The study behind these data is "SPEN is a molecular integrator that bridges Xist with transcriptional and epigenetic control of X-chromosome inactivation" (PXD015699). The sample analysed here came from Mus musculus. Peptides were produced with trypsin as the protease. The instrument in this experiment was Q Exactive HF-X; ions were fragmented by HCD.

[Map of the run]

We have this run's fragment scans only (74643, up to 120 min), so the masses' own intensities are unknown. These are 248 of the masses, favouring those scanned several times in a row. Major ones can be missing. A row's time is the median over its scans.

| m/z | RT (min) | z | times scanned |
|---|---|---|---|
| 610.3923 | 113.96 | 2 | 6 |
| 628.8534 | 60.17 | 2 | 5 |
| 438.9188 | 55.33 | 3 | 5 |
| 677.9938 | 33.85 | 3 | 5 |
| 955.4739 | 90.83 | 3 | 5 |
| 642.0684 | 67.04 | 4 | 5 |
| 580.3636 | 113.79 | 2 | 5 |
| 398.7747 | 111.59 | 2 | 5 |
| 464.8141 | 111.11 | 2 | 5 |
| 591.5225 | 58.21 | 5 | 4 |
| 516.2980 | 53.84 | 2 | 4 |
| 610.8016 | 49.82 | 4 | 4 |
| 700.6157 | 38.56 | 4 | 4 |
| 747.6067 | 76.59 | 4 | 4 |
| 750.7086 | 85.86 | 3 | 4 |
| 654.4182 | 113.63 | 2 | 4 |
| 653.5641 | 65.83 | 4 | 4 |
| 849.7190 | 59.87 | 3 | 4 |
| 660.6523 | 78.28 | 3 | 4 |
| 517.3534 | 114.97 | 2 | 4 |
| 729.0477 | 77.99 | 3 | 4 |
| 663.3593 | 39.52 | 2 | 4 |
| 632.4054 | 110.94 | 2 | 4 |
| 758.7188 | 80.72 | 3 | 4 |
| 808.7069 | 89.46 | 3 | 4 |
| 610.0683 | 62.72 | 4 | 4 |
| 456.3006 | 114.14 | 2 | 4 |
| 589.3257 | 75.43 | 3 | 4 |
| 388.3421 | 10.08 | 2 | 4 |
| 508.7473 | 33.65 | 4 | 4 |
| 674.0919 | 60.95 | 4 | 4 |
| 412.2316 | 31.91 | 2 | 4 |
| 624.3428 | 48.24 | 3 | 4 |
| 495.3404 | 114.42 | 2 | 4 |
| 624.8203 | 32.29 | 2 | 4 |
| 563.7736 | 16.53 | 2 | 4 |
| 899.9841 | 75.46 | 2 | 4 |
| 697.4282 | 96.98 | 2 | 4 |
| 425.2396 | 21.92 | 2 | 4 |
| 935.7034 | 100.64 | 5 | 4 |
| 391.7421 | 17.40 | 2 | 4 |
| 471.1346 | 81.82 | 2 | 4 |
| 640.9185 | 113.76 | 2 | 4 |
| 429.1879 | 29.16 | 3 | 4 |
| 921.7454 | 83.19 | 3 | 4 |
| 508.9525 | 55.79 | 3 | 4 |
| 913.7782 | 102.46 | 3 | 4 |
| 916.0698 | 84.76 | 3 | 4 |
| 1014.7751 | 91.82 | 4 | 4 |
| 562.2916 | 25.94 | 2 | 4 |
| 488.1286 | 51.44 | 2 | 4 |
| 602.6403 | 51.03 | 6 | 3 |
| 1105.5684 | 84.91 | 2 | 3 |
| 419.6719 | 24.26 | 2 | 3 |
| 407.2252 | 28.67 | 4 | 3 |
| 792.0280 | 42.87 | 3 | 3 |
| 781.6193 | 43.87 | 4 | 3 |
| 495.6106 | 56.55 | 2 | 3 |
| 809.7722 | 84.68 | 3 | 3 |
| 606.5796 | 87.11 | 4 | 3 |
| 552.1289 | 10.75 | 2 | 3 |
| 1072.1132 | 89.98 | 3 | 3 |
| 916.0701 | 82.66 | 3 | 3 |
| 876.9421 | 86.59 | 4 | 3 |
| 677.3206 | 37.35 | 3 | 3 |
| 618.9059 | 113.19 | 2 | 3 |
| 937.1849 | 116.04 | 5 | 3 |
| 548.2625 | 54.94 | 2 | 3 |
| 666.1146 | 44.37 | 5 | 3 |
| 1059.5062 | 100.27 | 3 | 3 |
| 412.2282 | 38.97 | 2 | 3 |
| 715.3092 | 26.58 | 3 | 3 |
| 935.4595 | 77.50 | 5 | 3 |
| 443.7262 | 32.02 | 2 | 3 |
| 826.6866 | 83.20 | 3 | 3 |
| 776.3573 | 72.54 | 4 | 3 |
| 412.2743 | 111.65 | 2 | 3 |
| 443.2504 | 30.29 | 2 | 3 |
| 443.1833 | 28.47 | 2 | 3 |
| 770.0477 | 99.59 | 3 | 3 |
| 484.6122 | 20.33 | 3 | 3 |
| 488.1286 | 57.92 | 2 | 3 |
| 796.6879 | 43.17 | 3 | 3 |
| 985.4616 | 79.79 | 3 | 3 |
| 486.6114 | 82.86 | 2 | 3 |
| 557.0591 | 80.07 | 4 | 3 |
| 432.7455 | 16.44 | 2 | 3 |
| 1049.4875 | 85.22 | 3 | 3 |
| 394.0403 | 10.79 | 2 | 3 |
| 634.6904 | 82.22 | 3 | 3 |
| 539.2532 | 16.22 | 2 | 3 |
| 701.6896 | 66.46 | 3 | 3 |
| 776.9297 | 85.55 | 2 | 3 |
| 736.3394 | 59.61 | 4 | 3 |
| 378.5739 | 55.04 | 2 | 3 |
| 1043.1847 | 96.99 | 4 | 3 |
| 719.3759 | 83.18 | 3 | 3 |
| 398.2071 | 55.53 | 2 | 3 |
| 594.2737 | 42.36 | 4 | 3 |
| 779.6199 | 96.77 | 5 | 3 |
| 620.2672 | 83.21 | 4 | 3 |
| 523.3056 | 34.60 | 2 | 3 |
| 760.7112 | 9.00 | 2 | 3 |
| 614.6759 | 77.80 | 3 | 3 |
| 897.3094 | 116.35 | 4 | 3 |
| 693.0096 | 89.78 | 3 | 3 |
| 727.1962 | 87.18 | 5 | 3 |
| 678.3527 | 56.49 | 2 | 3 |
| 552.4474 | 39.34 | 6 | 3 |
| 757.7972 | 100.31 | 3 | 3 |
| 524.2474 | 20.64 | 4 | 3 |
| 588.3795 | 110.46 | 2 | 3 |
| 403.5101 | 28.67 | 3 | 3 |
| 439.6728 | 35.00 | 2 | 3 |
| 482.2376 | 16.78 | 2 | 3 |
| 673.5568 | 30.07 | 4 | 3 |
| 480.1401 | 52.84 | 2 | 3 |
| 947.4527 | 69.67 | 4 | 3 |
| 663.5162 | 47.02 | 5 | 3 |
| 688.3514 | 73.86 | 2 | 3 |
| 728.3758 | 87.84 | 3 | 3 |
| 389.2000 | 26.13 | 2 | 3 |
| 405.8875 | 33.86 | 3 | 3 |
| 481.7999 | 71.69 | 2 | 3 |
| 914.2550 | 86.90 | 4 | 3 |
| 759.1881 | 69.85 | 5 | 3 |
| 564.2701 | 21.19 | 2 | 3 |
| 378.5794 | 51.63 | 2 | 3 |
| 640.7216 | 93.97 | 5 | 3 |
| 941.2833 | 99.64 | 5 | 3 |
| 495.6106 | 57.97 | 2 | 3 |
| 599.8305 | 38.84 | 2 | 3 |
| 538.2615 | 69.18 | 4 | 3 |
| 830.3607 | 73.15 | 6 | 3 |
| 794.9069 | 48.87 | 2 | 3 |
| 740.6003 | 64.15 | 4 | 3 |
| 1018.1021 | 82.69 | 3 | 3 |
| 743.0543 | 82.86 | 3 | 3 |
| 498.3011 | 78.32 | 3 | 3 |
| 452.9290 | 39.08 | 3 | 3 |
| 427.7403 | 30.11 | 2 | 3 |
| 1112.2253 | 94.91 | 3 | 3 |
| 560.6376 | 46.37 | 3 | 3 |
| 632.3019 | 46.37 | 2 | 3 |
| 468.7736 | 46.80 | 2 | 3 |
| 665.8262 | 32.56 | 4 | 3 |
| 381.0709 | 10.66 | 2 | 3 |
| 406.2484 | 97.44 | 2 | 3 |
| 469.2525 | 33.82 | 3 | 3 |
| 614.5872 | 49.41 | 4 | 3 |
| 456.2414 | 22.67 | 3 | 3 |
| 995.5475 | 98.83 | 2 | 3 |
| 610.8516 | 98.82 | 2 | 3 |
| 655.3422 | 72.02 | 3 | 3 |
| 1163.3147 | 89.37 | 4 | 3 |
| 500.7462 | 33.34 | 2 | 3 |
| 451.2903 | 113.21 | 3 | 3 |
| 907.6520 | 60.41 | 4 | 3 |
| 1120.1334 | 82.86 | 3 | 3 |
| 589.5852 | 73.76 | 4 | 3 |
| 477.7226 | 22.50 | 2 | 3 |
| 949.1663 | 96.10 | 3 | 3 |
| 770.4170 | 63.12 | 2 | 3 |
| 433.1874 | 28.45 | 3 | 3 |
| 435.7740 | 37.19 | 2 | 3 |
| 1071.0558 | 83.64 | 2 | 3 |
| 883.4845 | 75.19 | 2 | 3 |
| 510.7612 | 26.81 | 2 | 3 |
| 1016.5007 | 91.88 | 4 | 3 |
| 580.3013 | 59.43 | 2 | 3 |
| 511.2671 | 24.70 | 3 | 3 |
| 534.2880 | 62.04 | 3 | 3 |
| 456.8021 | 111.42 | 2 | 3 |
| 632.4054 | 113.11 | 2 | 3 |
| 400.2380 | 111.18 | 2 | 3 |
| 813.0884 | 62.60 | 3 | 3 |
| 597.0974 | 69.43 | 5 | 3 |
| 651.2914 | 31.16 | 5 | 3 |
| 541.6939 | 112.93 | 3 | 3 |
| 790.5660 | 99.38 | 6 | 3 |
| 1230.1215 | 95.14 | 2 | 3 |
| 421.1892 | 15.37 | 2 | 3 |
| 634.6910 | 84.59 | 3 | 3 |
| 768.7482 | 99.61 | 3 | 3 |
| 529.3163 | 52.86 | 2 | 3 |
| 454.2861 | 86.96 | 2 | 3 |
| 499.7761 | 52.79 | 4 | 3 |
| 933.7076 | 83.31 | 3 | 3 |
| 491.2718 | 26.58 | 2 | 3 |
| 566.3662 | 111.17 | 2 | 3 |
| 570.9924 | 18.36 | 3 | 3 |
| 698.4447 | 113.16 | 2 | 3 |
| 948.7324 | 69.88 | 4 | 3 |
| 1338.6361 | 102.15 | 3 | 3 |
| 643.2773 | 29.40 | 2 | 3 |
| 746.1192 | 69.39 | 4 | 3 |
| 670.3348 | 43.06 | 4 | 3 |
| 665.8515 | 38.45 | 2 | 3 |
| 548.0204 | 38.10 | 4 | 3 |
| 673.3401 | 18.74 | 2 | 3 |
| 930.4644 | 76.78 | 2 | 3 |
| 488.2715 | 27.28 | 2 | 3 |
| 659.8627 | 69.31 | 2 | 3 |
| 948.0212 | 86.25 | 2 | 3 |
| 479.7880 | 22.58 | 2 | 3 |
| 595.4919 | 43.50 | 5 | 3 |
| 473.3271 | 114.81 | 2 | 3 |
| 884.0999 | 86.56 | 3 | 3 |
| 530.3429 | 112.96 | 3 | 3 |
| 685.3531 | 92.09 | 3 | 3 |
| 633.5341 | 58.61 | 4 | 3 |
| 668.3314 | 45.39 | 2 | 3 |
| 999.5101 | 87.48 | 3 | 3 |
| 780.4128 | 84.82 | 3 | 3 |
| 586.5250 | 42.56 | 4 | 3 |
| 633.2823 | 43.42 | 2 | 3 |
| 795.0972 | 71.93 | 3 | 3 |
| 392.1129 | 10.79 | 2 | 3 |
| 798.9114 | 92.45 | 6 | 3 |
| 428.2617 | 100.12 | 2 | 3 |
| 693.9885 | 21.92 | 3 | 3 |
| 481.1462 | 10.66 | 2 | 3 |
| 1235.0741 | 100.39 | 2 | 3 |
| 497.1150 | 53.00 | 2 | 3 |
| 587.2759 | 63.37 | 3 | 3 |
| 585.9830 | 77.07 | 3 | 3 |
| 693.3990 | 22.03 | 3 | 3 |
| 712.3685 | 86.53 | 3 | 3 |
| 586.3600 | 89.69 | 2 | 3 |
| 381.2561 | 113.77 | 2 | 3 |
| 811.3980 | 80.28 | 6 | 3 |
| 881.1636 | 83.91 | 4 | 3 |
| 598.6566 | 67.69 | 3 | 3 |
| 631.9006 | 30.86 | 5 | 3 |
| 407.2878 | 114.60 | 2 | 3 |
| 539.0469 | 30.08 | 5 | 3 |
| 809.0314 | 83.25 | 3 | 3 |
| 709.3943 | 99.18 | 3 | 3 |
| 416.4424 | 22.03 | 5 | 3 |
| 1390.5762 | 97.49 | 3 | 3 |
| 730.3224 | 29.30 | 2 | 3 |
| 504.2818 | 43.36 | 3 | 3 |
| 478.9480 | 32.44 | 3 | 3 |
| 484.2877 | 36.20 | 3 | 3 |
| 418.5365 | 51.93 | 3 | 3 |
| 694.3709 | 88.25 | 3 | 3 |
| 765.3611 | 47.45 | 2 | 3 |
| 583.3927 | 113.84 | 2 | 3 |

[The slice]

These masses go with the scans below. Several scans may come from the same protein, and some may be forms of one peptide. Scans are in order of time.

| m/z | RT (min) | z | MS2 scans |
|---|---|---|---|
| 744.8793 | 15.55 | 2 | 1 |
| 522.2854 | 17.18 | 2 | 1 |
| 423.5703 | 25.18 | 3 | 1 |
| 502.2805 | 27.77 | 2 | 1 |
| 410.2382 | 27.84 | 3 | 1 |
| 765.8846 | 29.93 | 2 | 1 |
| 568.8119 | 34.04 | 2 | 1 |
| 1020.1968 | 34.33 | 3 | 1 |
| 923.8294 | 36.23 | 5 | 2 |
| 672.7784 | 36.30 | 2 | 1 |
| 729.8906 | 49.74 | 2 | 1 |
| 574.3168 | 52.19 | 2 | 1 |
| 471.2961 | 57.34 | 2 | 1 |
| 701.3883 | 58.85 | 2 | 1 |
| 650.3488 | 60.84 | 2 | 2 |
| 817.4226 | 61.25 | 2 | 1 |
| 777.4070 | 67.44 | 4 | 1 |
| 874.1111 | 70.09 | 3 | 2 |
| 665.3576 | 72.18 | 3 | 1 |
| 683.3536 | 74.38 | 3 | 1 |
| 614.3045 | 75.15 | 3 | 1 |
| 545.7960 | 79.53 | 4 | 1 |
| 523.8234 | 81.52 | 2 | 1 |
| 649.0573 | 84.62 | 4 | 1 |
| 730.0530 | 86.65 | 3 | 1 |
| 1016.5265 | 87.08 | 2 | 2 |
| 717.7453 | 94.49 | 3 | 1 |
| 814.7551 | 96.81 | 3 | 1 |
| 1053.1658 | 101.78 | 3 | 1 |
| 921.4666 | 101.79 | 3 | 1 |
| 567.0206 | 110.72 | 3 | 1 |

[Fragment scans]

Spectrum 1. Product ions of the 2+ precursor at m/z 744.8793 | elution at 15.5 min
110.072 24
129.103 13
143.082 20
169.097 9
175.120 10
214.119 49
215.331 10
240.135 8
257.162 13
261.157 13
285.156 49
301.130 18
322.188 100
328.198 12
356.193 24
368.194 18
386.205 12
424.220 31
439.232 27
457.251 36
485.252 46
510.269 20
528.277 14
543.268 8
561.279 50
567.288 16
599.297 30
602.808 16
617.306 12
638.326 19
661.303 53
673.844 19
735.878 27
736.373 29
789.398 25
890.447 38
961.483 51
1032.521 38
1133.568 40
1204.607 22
Interpretation: AAAAATAATKGNGGGSGR (99%)
Source protein: Very-long-chain (3R)-3-hydroxyacyl-CoA dehydratase 2 (Hacd2, Q9D3B1)
Interpreted peaks: y1 175.12, y8 661.30, y9 789.40, y10 890.45, y11 961.48, y12 1032.52, y13 1133.57, y13(2+) 567.29, y14 1204.61, y14(2+) 602.81, y15(2+) 638.33, y16(2+) 673.84, b2 143.08, b3 214.12, b4 285.16, b5 356.19, b7 528.28, b6-H2O 439.23, b7-H2O 510.27, a4 257.16, a5 328.20, precursor-H2O(2+) 735.88, precursor-NH3(2+) 736.37

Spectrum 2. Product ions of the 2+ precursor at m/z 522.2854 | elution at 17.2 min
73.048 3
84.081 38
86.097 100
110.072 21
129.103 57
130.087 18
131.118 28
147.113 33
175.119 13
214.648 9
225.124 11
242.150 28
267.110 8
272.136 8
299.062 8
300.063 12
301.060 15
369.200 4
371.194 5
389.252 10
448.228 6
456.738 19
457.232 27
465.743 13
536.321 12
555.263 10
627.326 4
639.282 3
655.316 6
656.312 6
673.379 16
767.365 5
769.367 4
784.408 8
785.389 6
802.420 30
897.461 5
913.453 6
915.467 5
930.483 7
Interpretation: IQEHFNKK (99%)
Source protein: ATP-dependent RNA helicase DDX19A (Ddx19a, Q61655)
Interpreted peaks: y1 147.11, y3 389.25, y4 536.32, y5 673.38, y6 802.42, y7 930.48, y7(2+) 465.74, b2 242.15, b3 371.19, b5 655.32, b6 769.37, b7 897.46, y1-H2O 129.10, y1-NH3 130.09, y6-H2O 784.41, y6-NH3 785.39, y7-NH3 913.45, y7-H2O(2+) 456.74, y7-NH3(2+) 457.23, b2-NH3 225.12, a5 627.33, int EH 267.11, immonium K-NH3 84.08, immonium L/I 86.10, immonium H 110.07

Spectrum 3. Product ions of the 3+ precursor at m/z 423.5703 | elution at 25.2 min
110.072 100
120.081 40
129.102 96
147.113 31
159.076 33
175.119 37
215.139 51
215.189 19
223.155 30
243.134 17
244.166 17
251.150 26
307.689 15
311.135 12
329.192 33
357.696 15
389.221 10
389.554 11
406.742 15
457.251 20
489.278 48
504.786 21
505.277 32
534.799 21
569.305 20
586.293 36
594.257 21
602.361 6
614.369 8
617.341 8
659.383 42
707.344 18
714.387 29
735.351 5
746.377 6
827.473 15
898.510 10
Interpretation: IEQALKEQPGR (99%)
Source protein: DENN domain-containing protein 2B (Dennd2b, Q924W7)
Interpreted peaks: y1 175.12, y3 329.19, y4 457.25, y5 586.29, y6 714.39, y6(2+) 357.70, y7 827.47, y8 898.51, b2 243.13, y9-H2O(2+) 504.79, y9-NH3(2+) 505.28, y10-H2O(2+) 569.31, a2 215.14

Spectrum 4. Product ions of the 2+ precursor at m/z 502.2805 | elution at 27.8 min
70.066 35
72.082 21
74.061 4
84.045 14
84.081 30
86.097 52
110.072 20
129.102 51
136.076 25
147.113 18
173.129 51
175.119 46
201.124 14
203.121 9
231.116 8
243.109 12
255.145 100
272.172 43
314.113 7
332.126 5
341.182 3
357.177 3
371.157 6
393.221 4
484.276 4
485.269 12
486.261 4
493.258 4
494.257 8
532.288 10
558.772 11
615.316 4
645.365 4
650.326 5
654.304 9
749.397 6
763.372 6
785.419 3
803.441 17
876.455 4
Interpretation: SLGTIQQTR (98%)
Source protein: HEAT repeat-containing protein 1 (Heatr1, G3X9B1)
Interpreted peaks: y1 175.12, y4 532.29, y5 645.37, y7 803.44, b2 201.12, y7-H2O 785.42, y7-H2O(2+) 393.22, b4-H2O 341.18, a2 173.13, immonium T 74.06, immonium Q-NH3 84.05, immonium L/I 86.10

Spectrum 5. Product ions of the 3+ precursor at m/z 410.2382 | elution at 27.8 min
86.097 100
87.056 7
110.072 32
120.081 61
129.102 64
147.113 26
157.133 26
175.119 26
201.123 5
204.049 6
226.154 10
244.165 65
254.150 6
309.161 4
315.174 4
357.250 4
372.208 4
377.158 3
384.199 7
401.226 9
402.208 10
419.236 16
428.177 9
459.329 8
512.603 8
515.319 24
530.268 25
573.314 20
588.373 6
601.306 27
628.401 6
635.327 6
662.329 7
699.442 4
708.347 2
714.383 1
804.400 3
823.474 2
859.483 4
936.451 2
Interpretation: RASSQALGTIPK (99%)
Source protein: Microspherule protein 1 (Mcrs1, Q99L90)
Interpreted peaks: y1 147.11, y2 244.17, y3 357.25, y5 515.32, y6 628.40, y7 699.44, b3 315.17, b4 402.21, b5 530.27, b6 601.31, b7 714.38, y1-H2O 129.10, y2-H2O 226.15, b4-H2O 384.20, a6 573.31, immonium L/I 86.10

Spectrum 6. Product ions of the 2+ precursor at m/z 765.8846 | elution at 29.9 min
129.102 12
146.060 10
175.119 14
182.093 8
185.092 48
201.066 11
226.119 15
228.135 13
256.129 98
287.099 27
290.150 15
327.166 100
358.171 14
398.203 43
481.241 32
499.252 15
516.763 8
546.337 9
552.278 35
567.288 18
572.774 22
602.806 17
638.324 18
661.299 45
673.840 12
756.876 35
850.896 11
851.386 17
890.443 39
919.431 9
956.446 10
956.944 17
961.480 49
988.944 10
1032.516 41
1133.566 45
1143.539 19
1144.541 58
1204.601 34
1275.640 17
Against scan 1, the neutral mass is about 42.01 Da heavier. Shared peaks include that scan's y11, y12, y13, y13(2+), y14, y14(2+), y15(2+) and y16(2+). Moved by the same mass: that scan's b2 to 185.09, b3 to 256.13, b4 to 327.17, b5 to 398.20.
Interpretation: [Acetyl]-AAAAATAATKGNGGGSGR (99%)
Source protein: Very-long-chain (3R)-3-hydroxyacyl-CoA dehydratase 2 (Hacd2, Q9D3B1)
Interpreted peaks: y1 175.12, y8 661.30, y10 890.44, y11 961.48, y11(2+) 481.24, y12 1032.52, y12(2+) 516.76, y13 1133.57, y13(2+) 567.29, y14 1204.60, y14(2+) 602.81, y15 1275.64, y15(2+) 638.32, y16(2+) 673.84, b2 185.09, b3 256.13, b4 327.17, b5 398.20, b6 499.25, b7-H2O 552.28, a3 228.14, precursor-H2O(2+) 756.88

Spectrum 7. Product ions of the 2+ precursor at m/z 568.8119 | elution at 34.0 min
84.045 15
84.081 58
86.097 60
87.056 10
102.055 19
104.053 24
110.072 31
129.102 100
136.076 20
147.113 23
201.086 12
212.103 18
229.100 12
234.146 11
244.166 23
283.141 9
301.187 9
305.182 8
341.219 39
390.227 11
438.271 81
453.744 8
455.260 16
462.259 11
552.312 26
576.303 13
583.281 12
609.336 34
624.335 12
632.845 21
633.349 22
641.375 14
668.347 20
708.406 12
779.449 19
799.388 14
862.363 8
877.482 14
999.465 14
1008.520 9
Interpretation: KMMLSQIASK (99%)
Source protein: Zinc finger protein 740 (Zfp740, D3Z4A3)
Interpreted peaks: y1 147.11, y2 234.15, y3 305.18, y8 877.48, y9 1008.52, y1-H2O 129.10, immonium Q-NH3 84.05, immonium K-NH3 84.08, immonium L/I 86.10, immonium M 104.05
Looks chimeric with: TRGPQAGMAEVGPPGPGK [z=3] - y3 301.19, y5 455.26, y6 552.31, y7 609.34, b7 668.35, y8 708.41, b8 799.39, b10 999.47

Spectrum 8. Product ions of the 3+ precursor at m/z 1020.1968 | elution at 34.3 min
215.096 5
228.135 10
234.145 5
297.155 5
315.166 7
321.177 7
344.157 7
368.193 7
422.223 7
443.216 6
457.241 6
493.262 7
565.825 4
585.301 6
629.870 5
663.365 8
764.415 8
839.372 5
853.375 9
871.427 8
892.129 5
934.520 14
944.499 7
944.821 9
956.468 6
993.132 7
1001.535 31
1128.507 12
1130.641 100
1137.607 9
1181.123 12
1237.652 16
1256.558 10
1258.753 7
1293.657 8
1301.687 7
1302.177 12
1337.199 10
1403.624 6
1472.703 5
Interpretation: LNSAAQNSSGKPAASSSNQKPVGLTGLATSSK (90%)
Source protein: Integrator complex subunit 12 (Ints12, Q9D168)
Interpreted peaks: y2 234.15, y3 321.18, y4 422.22, y5 493.26, y7 663.37, y8 764.42, y10 934.52, y12 1130.64, y12(2+) 565.83, y13 1258.75, y13(2+) 629.87, y26(2+) 1237.65, y27(2+) 1301.69, y28(2+) 1337.20, b2 228.14, b3 315.17, b5 457.24, b6 585.30, b3-H2O 297.16, b4-H2O 368.19, b20-NH3(2+) 956.47, int NSAA 344.16

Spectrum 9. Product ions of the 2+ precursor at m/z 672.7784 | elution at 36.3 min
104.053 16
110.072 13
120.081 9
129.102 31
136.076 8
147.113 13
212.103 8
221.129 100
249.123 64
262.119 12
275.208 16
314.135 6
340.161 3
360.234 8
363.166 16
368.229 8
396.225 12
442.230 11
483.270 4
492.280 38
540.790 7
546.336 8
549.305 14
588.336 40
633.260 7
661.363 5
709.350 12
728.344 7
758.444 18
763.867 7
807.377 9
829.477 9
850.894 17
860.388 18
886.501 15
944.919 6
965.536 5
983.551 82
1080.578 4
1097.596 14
Interpretation: no reliable match

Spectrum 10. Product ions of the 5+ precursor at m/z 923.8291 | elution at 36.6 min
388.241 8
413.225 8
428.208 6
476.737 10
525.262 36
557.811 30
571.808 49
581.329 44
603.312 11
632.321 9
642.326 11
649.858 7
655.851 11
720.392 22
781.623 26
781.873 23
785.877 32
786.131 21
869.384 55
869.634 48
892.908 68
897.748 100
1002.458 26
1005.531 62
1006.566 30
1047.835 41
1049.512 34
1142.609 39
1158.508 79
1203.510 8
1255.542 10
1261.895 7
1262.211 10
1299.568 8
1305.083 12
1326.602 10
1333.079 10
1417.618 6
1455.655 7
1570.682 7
Interpretation: no peptide assigned

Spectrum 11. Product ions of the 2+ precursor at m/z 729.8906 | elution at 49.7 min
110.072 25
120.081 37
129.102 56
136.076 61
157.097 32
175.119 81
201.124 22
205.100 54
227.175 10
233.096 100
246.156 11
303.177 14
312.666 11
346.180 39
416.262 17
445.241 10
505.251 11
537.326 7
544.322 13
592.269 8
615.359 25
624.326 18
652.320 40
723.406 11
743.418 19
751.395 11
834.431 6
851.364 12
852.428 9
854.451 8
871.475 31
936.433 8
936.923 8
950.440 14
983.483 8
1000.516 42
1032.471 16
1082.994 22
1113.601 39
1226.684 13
Interpretation: TMILEQQAQLQR (99%)
Source protein: Centrosomal protein CEP57L1 (Cep57l1, Q8VDS7)
Interpreted peaks: y1 175.12, y2 303.18, y3 416.26, y4 544.32, y5 615.36, y6 743.42, y7 871.48, y8 1000.52, y9 1113.60, y10 1226.68, b2 233.10, b3 346.18, y7-NH3 854.45, y8-NH3 983.48, a2 205.10, int IL 227.18

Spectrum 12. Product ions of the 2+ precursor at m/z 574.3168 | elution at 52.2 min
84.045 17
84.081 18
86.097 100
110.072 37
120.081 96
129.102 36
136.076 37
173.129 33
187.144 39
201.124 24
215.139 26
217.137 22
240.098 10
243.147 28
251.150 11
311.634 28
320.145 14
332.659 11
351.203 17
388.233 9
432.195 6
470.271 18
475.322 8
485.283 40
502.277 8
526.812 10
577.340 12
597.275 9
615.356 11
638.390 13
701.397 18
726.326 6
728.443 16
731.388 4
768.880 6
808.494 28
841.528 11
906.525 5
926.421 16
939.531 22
Interpretation: unassigned

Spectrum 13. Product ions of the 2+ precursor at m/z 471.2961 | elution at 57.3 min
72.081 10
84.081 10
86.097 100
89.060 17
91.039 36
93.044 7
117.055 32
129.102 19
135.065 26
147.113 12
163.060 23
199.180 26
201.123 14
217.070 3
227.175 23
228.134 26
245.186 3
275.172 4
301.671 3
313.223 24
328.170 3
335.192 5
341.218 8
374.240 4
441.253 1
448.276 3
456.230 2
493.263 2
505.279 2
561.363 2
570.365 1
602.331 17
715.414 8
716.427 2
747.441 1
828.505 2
Interpretation: ILLPMVQK (99%)
Source protein: DNA annealing helicase and endonuclease ZRANB3 (Zranb3, Q6NZP1)
Interpreted peaks: y1 147.11, y2 275.17, y3 374.24, y4 505.28, y5 602.33, y5(2+) 301.67, y6 715.41, y7 828.51, b2 227.18, y1-H2O 129.10, a2 199.18, int VQ 228.13, int PMV 328.17, int LPMV 441.25, int PMVQ 456.23, immonium V 72.08, immonium K-NH3 84.08, immonium L/I 86.10

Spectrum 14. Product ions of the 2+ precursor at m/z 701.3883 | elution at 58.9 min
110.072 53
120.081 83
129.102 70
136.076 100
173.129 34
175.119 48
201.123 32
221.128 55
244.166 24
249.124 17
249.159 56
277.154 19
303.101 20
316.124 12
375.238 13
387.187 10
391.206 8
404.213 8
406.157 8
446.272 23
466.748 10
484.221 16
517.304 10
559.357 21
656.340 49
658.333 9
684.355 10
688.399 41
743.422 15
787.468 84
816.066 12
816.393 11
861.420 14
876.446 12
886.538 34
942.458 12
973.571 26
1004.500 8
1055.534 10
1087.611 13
Interpretation: LSNNSVVEIASLR (99%)
Source protein: Microspherule protein 1 (Mcrs1, Q99L90)
Interpreted peaks: y1 175.12, y3 375.24, y4 446.27, y5 559.36, y6 688.40, y7 787.47, y8 886.54, y9 973.57, y10 1087.61, b2 201.12, a2 173.13, int SNN 316.12

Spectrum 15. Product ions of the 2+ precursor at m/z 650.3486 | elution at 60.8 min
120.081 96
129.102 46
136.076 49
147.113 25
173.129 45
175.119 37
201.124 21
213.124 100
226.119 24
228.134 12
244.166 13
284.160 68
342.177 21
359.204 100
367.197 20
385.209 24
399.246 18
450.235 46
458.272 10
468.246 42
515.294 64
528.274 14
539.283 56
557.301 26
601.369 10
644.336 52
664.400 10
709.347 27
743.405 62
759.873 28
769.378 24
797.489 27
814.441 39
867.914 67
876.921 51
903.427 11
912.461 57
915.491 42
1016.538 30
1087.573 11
Interpretation: [Acetyl]-AVATTAVEGVPSR (99%)
Source protein: SH3KBP1-binding protein 1 (Shkbp1, Q6P7W2)
Interpreted peaks: y1 175.12, y3 359.20, y4 458.27, y5 515.29, y6 644.34, y7 743.41, y8 814.44, y9 915.49, y10 1016.54, y11 1087.57, b2 213.12, b3 284.16, b4 385.21, y3-NH3 342.18, b4-H2O 367.20, b5-H2O 468.25, b6-H2O 539.28

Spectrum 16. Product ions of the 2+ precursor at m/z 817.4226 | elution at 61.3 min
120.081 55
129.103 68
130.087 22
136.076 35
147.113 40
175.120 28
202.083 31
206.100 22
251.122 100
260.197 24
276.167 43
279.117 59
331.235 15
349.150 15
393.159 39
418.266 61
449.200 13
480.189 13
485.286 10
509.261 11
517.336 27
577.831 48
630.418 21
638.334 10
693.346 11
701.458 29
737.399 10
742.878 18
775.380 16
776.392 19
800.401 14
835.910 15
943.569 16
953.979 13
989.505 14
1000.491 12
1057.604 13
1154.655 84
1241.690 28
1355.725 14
Interpretation: MFNSPNNQALVSALK (99%)
Source protein: Centrosomal protein CEP57L1 (Cep57l1, Q8VDS7)
Interpreted peaks: y1 147.11, y2 260.20, y3 331.24, y4 418.27, y5 517.34, y6 630.42, y7 701.46, y9 943.57, y10 1057.60, y11 1154.66, y11(2+) 577.83, y12 1241.69, y13 1355.73, b2 279.12, b3 393.16, b4 480.19, y1-H2O 129.10, y1-NH3 130.09, a2 251.12, int NS 202.08, int FNS 349.15, immonium F 120.08

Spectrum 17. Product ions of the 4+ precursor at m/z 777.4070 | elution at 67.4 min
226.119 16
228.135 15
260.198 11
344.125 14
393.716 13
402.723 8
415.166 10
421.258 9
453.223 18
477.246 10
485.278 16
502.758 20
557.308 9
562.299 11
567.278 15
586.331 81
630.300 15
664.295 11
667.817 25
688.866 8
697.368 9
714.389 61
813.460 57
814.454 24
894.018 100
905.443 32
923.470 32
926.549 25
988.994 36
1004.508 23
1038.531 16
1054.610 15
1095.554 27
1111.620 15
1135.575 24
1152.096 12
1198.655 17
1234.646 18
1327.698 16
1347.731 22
Interpretation: QAKPGPPQLNVMNQMQQEKELTENILK (60%); else something unlisted (40%)
Source protein: Integrator complex subunit 8 (Ints8, Q80V86), if the peptide is right
Interpreted peaks: y2 260.20, y15(2+) 923.47, y16(2+) 988.99, y17(2+) 1038.53, y18(2+) 1095.55, y19(2+) 1152.10, b8(2+) 402.72, b6-NH3 562.30, b8-H2O(2+) 393.72, b11-NH3(2+) 557.31, int PGPPQ 477.25

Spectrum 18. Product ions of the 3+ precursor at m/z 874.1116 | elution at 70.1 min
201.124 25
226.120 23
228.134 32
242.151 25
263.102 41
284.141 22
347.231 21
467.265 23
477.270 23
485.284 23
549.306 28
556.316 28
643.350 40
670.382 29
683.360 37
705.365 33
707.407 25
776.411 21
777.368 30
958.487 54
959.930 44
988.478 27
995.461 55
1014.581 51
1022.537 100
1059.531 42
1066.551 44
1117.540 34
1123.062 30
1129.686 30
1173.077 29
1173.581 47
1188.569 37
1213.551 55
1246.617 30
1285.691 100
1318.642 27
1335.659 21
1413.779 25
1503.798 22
Interpretation: KFDLNSPWEAFPAYRQPPESLK (90%)
Source protein: NADH dehydrogenase [ubiquinone] iron-sulfur protein 3, mitochondrial (Ndufs3, Q9DCT2)
Interpreted peaks: y3 347.23, y6 670.38, y11 1285.69, y11(2+) 643.35, y13 1503.80, y16(2+) 958.49, y20(2+) 1173.08, y21(2+) 1246.62, b6 705.37, b8 988.48, b9 1117.54, b10 1188.57, b11 1335.66, y20(2+)+i 1173.58

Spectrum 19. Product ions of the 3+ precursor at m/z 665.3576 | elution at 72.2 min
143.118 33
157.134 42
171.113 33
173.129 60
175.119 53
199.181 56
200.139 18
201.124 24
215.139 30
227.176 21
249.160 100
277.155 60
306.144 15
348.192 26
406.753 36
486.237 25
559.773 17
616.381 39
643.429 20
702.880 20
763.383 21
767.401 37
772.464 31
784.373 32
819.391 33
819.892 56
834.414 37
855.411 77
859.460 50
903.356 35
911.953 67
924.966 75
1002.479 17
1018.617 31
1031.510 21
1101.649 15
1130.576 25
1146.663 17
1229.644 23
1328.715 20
Interpretation: IYAIEEEQFVEKLNLR (99%)
Source protein: GATOR2 complex protein WDR24 (Wdr24, Q8CFJ9)
Interpreted peaks: y1 175.12, y5 643.43, y6 772.46, y9 1146.66, y11(2+) 702.88, y12(2+) 767.40, y14(2+) 859.46, b2 277.16, b3 348.19, a2 249.16

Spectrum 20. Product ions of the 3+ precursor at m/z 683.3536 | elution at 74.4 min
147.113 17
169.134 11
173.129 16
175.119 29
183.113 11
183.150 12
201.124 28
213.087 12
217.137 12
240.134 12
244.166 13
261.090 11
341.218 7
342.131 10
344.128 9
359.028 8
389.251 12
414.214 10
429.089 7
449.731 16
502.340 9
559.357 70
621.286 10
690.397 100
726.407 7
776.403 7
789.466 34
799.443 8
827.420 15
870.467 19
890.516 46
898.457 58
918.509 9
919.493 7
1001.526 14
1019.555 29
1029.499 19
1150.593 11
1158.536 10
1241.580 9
Interpretation: LMRAPNSGAMETVMGLITR (99%)
Source protein: DNA annealing helicase and endonuclease ZRANB3 (Zranb3, Q6NZP1)
Interpreted peaks: y1 175.12, y3 389.25, y4 502.34, y5 559.36, y6 690.40, y7 789.47, y8 890.52, y9 1019.56, y10 1150.59, b8 827.42, b8(2+) 414.21, b9 898.46, b9(2+) 449.73, b10 1029.50, b11 1158.54, b12-H2O 1241.58, a2 217.14, a9 870.47, int TV-CO 173.13, int TV-H2O 183.11, int TV 201.12, int ME 261.09

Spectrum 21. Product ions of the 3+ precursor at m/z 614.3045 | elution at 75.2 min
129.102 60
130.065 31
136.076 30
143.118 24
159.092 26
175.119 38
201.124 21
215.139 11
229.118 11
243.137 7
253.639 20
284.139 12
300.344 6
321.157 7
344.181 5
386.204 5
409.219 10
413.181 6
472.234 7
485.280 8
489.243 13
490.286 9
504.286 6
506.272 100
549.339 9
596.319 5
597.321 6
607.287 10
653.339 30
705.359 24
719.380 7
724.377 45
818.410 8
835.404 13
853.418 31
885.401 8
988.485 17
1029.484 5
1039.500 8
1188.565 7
Relative to scan 18, this peptide measures about 779.42 Da lighter. Recurring here: that scan's b6, b8 and b10. Moved by the same mass, divided by the ion's charge: that scan's y11 to 506.27 (y4 here), y11(2+) to 253.64 (y4(2+) here), y13 to 724.38 (y6 here).
Interpretation: KFDLNSPWEAFPAYR (99%)
Source protein: NADH dehydrogenase [ubiquinone] iron-sulfur protein 3, mitochondrial (Ndufs3, Q9DCT2)
Interpreted peaks: y1 175.12, y3 409.22, y4 506.27, y4(2+) 253.64, y5 653.34, y6 724.38, y7 853.42, y8 1039.50, b4 504.29, b6 705.36, b8 988.49, b10 1188.57, y2-NH3 321.16, y4-NH3 489.24, y7-H2O 835.40, b6-H2O(2+) 344.18, int DL-CO 201.12, int DL 229.12, int PW 284.14, int PWE 413.18, immonium Y 136.08, immonium W 159.09

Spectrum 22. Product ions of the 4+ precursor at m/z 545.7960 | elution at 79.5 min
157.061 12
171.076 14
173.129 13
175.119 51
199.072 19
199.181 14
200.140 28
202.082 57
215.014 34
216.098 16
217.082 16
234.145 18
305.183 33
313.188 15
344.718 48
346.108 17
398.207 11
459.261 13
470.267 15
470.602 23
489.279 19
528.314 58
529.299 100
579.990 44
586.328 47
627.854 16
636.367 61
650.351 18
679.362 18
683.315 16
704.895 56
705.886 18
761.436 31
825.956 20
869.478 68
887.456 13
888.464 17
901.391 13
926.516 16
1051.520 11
Interpretation: GASNLSELHQLLNDIMIRR (99%)
Source protein: DNA annealing helicase and endonuclease ZRANB3 (Zranb3, Q6NZP1)
Interpreted peaks: y1 175.12, y5(2+) 344.72, y10(2+) 636.37, y11(2+) 704.90, y11(3+) 470.27, y12(2+) 761.44, y13(2+) 825.96, y14(2+) 869.48, y14(3+) 579.99, b3 216.10, y10-NH3(2+) 627.85, y11(3+)+i 470.60

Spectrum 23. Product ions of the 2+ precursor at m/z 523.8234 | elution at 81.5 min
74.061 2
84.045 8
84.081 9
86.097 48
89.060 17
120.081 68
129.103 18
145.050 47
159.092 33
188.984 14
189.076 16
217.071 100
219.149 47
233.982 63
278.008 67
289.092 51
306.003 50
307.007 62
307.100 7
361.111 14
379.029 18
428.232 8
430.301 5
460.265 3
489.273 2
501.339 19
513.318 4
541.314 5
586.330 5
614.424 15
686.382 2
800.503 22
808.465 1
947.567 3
Interpretation: VFWIAGIIK (99%)
Source protein: MBT domain-containing protein 1 (Mbtd1, Q6P5G3)
Interpreted peaks: y4 430.30, y5 501.34, y6 614.42, y7 800.50, y8 947.57, y1-H2O 129.10, a2 219.15, int WIAG 428.23, immonium K-NH3 84.08, immonium L/I 86.10, immonium F 120.08, immonium W 159.09

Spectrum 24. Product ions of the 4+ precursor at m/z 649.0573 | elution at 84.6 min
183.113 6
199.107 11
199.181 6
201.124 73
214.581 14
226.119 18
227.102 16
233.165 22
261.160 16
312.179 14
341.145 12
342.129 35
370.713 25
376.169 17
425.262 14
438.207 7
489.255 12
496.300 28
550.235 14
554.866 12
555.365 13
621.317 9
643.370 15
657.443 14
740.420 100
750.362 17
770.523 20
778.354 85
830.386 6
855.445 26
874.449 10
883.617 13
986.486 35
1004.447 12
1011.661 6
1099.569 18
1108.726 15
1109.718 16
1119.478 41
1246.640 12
Interpretation: FMRDVEPEDPMFLMDPFAIHR (99%)
Source protein: Myeloid leukemia factor 2 (Mlf2, Q99KX1)
Interpreted peaks: y2 312.18, y3 425.26, y4 496.30, y5 643.37, y6 740.42, y6(2+) 370.71, y7 855.45, y8 986.49, y9 1099.57, y10 1246.64, b6 778.35, b7(2+) 438.21, b8 1004.45, b9 1119.48, a6 750.36, int EP-CO 199.11, int EP 227.10, int FL-CO 233.17, int FL 261.16, int PED 342.13, int PMF 376.17, int PMFL 489.26

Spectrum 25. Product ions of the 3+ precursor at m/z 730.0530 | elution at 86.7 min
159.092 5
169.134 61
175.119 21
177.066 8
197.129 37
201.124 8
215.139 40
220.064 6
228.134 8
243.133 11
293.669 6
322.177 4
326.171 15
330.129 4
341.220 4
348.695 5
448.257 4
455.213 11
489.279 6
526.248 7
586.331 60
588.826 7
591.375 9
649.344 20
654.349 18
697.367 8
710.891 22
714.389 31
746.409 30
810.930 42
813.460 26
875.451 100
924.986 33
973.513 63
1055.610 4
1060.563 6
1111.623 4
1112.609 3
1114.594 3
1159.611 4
Interpretation: ELPVEEALMVNLGSDRFIR (99%)
Source protein: DENN domain-containing protein 2B (Dennd2b, Q924W7)
Interpreted peaks: y1 175.12, y4 591.38, y10(2+) 588.83, y11(2+) 654.35, y12(2+) 710.89, y13(2+) 746.41, y14(2+) 810.93, y15(2+) 875.45, y16(2+) 924.99, y17(2+) 973.51, y17(3+) 649.34, b2 243.13, y9-NH3 1060.56, b3-H2O 322.18, a2 215.14, int PV-CO 169.13, int PV 197.13, int NL 228.13, int PVE 326.17, int EEA 330.13, int PVEE 455.21, int PVEEA 526.25

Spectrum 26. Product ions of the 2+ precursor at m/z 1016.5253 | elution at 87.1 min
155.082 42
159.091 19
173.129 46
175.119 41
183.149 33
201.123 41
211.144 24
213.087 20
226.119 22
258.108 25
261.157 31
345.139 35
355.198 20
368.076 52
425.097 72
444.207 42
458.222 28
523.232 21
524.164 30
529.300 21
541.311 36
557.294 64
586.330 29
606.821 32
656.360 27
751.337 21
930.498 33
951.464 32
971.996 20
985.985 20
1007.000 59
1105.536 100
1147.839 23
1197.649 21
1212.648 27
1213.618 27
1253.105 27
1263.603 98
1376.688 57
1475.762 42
Interpretation: VSEQIVIGTPGTVLDWCSK (90%)
Source protein: ATP-dependent RNA helicase DDX19A (Ddx19a, Q61655)
Interpreted peaks: y4 523.23, y6 751.34, y8 951.46, y10 1105.54, y12 1263.60, y13 1376.69, y14 1475.76, b4 444.21, b5 557.29, b6 656.36, a5 529.30, int SEQ 345.14, int PGTV 355.20, int SEQI 458.22, immonium W 159.09

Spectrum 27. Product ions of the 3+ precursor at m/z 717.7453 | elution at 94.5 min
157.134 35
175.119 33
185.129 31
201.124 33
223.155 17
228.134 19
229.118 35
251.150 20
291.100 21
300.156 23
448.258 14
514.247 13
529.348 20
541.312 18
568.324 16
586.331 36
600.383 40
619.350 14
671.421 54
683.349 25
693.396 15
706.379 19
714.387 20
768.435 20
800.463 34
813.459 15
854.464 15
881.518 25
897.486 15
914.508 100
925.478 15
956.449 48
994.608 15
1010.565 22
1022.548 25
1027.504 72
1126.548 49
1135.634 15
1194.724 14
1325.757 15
Interpretation: LASTASPVVMSLLLNLGSHIK (90%)
Source protein: HEAT repeat-containing protein 1 (Heatr1, G3X9B1)
Interpreted peaks: y5 541.31, y7 768.44, y8 881.52, y9 994.61, y11 1194.72, y12 1325.76, b2 185.13, y20-H2O(2+) 1010.57, a2 157.13
Looks chimeric with: HILGFDTGDAVLNEAAQILR [z=3] - y1 175.12, b2 251.15, y4 529.35, b5 568.32, y5 600.38, y6 671.42, b6 683.35, y7 800.46, y8 914.51, b9 956.45, b11 1126.55

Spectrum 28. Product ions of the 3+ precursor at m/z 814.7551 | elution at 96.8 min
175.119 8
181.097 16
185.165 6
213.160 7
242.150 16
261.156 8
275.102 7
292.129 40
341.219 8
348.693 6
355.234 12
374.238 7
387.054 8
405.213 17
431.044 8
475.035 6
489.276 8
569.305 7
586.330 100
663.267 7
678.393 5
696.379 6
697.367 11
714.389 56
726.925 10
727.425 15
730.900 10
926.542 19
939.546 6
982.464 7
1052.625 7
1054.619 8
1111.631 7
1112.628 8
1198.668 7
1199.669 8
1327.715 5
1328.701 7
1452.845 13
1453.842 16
Interpretation: HVDMDLSALPPTTAMAILLYNR (60%); else something unlisted (40%)
Source protein: Integrator complex subunit 8 (Ints8, Q80V86), if the peptide is right
Interpreted peaks: y1 175.12, y5 678.39, y13(2+) 730.90, b9 982.46

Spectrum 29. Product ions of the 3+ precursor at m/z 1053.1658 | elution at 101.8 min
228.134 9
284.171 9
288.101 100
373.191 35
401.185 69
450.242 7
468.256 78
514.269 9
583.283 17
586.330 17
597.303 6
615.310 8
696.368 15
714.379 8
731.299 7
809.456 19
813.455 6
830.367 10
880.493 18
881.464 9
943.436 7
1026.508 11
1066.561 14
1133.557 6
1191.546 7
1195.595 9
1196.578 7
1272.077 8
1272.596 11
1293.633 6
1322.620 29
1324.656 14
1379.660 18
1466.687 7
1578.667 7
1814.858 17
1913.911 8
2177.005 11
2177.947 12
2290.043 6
Interpretation: [Acetyl]-MNLITYDDVHVNFTQEEWALLDPSHK (99%)
Source protein: Predicted gene 14444 (Gm14444, A2ARW3)
Interpreted peaks: y2 284.17, y4 468.26, y5 583.28, y6 696.37, y7 809.46, y8 880.49, y9 1066.56, y10 1195.60, y11 1324.66, y15 1814.86, y16 1913.91, y21(2+) 1272.08, y22(2+) 1322.62, b2 288.10, b3 401.19, b4 514.27, b5 615.31, y4-H2O 450.24, b5-H2O 597.30, a3 373.19, int NL 228.13

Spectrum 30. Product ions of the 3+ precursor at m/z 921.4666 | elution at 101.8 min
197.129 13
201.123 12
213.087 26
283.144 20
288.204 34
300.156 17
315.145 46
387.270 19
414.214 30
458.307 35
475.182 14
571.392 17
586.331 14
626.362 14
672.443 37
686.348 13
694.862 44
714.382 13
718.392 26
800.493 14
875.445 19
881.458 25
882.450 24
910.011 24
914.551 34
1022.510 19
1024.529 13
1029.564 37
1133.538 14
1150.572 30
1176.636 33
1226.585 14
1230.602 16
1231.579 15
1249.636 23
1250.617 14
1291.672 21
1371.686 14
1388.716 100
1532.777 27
Interpretation: WQVLVDSITGMGSPDFDNQTLAVLR (99%)
Source protein: Microspherule protein 1 (Mcrs1, Q99L90)
Interpreted peaks: y2 288.20, y3 387.27, y4 458.31, y5 571.39, y6 672.44, y7 800.49, y8 914.55, y9 1029.56, y10 1176.64, y11 1291.67, y12 1388.72, y12(2+) 694.86, y14 1532.78, b2 315.15, b3 414.21, b5 626.36, b11 1230.60, y12-NH3 1371.69, y12-NH3(2+) 686.35, b9-H2O 1024.53, int SI 201.12, int PD 213.09, int PDFD 475.18

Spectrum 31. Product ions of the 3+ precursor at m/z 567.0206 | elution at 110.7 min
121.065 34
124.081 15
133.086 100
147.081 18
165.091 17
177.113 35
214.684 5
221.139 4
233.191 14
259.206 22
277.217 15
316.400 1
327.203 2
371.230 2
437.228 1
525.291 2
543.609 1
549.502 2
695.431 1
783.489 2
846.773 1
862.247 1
Interpretation: no peptide assigned

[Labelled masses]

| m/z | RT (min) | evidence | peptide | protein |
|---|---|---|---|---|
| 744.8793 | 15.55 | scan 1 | AAAAATAATKGNGGGSGR | Hacd2 |
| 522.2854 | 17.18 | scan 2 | IQEHFNKK | Ddx19a |
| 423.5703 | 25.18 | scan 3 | IEQALKEQPGR | Dennd2b |
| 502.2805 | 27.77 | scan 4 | SLGTIQQTR | Heatr1 |
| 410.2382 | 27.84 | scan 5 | RASSQALGTIPK | Mcrs1 |
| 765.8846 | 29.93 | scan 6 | [Acetyl]-AAAAATAATKGNGGGSGR | Hacd2 |
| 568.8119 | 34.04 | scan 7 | KMMLSQIASK | Zfp740 |
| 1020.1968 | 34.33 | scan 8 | LNSAAQNSSGKPAASSSNQKPVGLTGLATSSK | Ints12 |
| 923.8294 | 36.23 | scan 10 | unknown | - |
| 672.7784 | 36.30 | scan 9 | unknown | - |
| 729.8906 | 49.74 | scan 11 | TMILEQQAQLQR | Cep57l1 |
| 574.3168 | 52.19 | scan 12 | unknown | - |
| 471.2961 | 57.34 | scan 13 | ILLPMVQK | Zranb3 |
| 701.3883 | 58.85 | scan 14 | LSNNSVVEIASLR | Mcrs1 |
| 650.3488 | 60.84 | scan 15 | [Acetyl]-AVATTAVEGVPSR | Shkbp1 |
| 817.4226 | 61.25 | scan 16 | MFNSPNNQALVSALK | Cep57l1 |
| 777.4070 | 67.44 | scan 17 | QAKPGPPQLNVMNQMQQEKELTENILK (uncertain) | Ints8, if the peptide is right |
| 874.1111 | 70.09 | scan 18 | KFDLNSPWEAFPAYRQPPESLK | Ndufs3 |
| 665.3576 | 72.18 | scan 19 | IYAIEEEQFVEKLNLR | Wdr24 |
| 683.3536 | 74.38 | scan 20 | LMRAPNSGAMETVMGLITR | Zranb3 |
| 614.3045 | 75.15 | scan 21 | KFDLNSPWEAFPAYR | Ndufs3 |
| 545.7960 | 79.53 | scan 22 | GASNLSELHQLLNDIMIRR | Zranb3 |
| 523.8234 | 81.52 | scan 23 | VFWIAGIIK | Mbtd1 |
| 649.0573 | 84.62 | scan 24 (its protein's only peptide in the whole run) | FMRDVEPEDPMFLMDPFAIHR | Mlf2 (rests on one peptide) |
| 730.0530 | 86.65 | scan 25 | ELPVEEALMVNLGSDRFIR | Dennd2b |
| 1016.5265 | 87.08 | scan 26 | VSEQIVIGTPGTVLDWCSK | Ddx19a |
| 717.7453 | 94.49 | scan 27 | LASTASPVVMSLLLNLGSHIK | Heatr1 |
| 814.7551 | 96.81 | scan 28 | HVDMDLSALPPTTAMAILLYNR (uncertain) | Ints8, if the peptide is right |
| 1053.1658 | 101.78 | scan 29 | [Acetyl]-MNLITYDDVHVNFTQEEWALLDPSHK | Predicted gene 14444 (A2ARW3) |
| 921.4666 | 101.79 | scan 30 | WQVLVDSITGMGSPDFDNQTLAVLR | Mcrs1 |
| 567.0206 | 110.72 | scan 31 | unknown | - |

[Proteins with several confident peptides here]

- Scans 2 and 26: 2 peptides of ATP-dependent RNA helicase DDX19A (Ddx19a, Q61655). These scans cover residues 208-226 and 454-461 of its 478 residues.
- Scans 3 and 25: 2 peptides of DENN domain-containing protein 2B (Dennd2b, Q924W7). These scans cover residues 285-295 and 958-976 of its 1134 residues.
- Scans 4 and 27: 2 peptides of HEAT repeat-containing protein 1 (Heatr1, G3X9B1). These scans cover residues 912-932 and 1173-1181 of its 2143 residues.
- Scans 5, 14 and 30: 3 peptides of Microspherule protein 1 (Mcrs1, Q99L90). These scans cover residues 33-44, 326-350 and 427-439 of its 462 residues.
- Scans 11 and 16: 2 peptides of Centrosomal protein CEP57L1 (Cep57l1, Q8VDS7). These scans cover residues 42-56 and 144-155 of its 400 residues.
- Scans 13, 20 and 22: 3 peptides of DNA annealing helicase and endonuclease ZRANB3 (Zranb3, Q6NZP1). These scans cover residues 172-179, 238-256 and 295-313 of its 1069 residues.
- Scans 18 and 21: 2 peptides of NADH dehydrogenase [ubiquinone] iron-sulfur protein 3, mitochondrial (Ndufs3, Q9DCT2). These scans cover residues 231-252 of its 263 residues.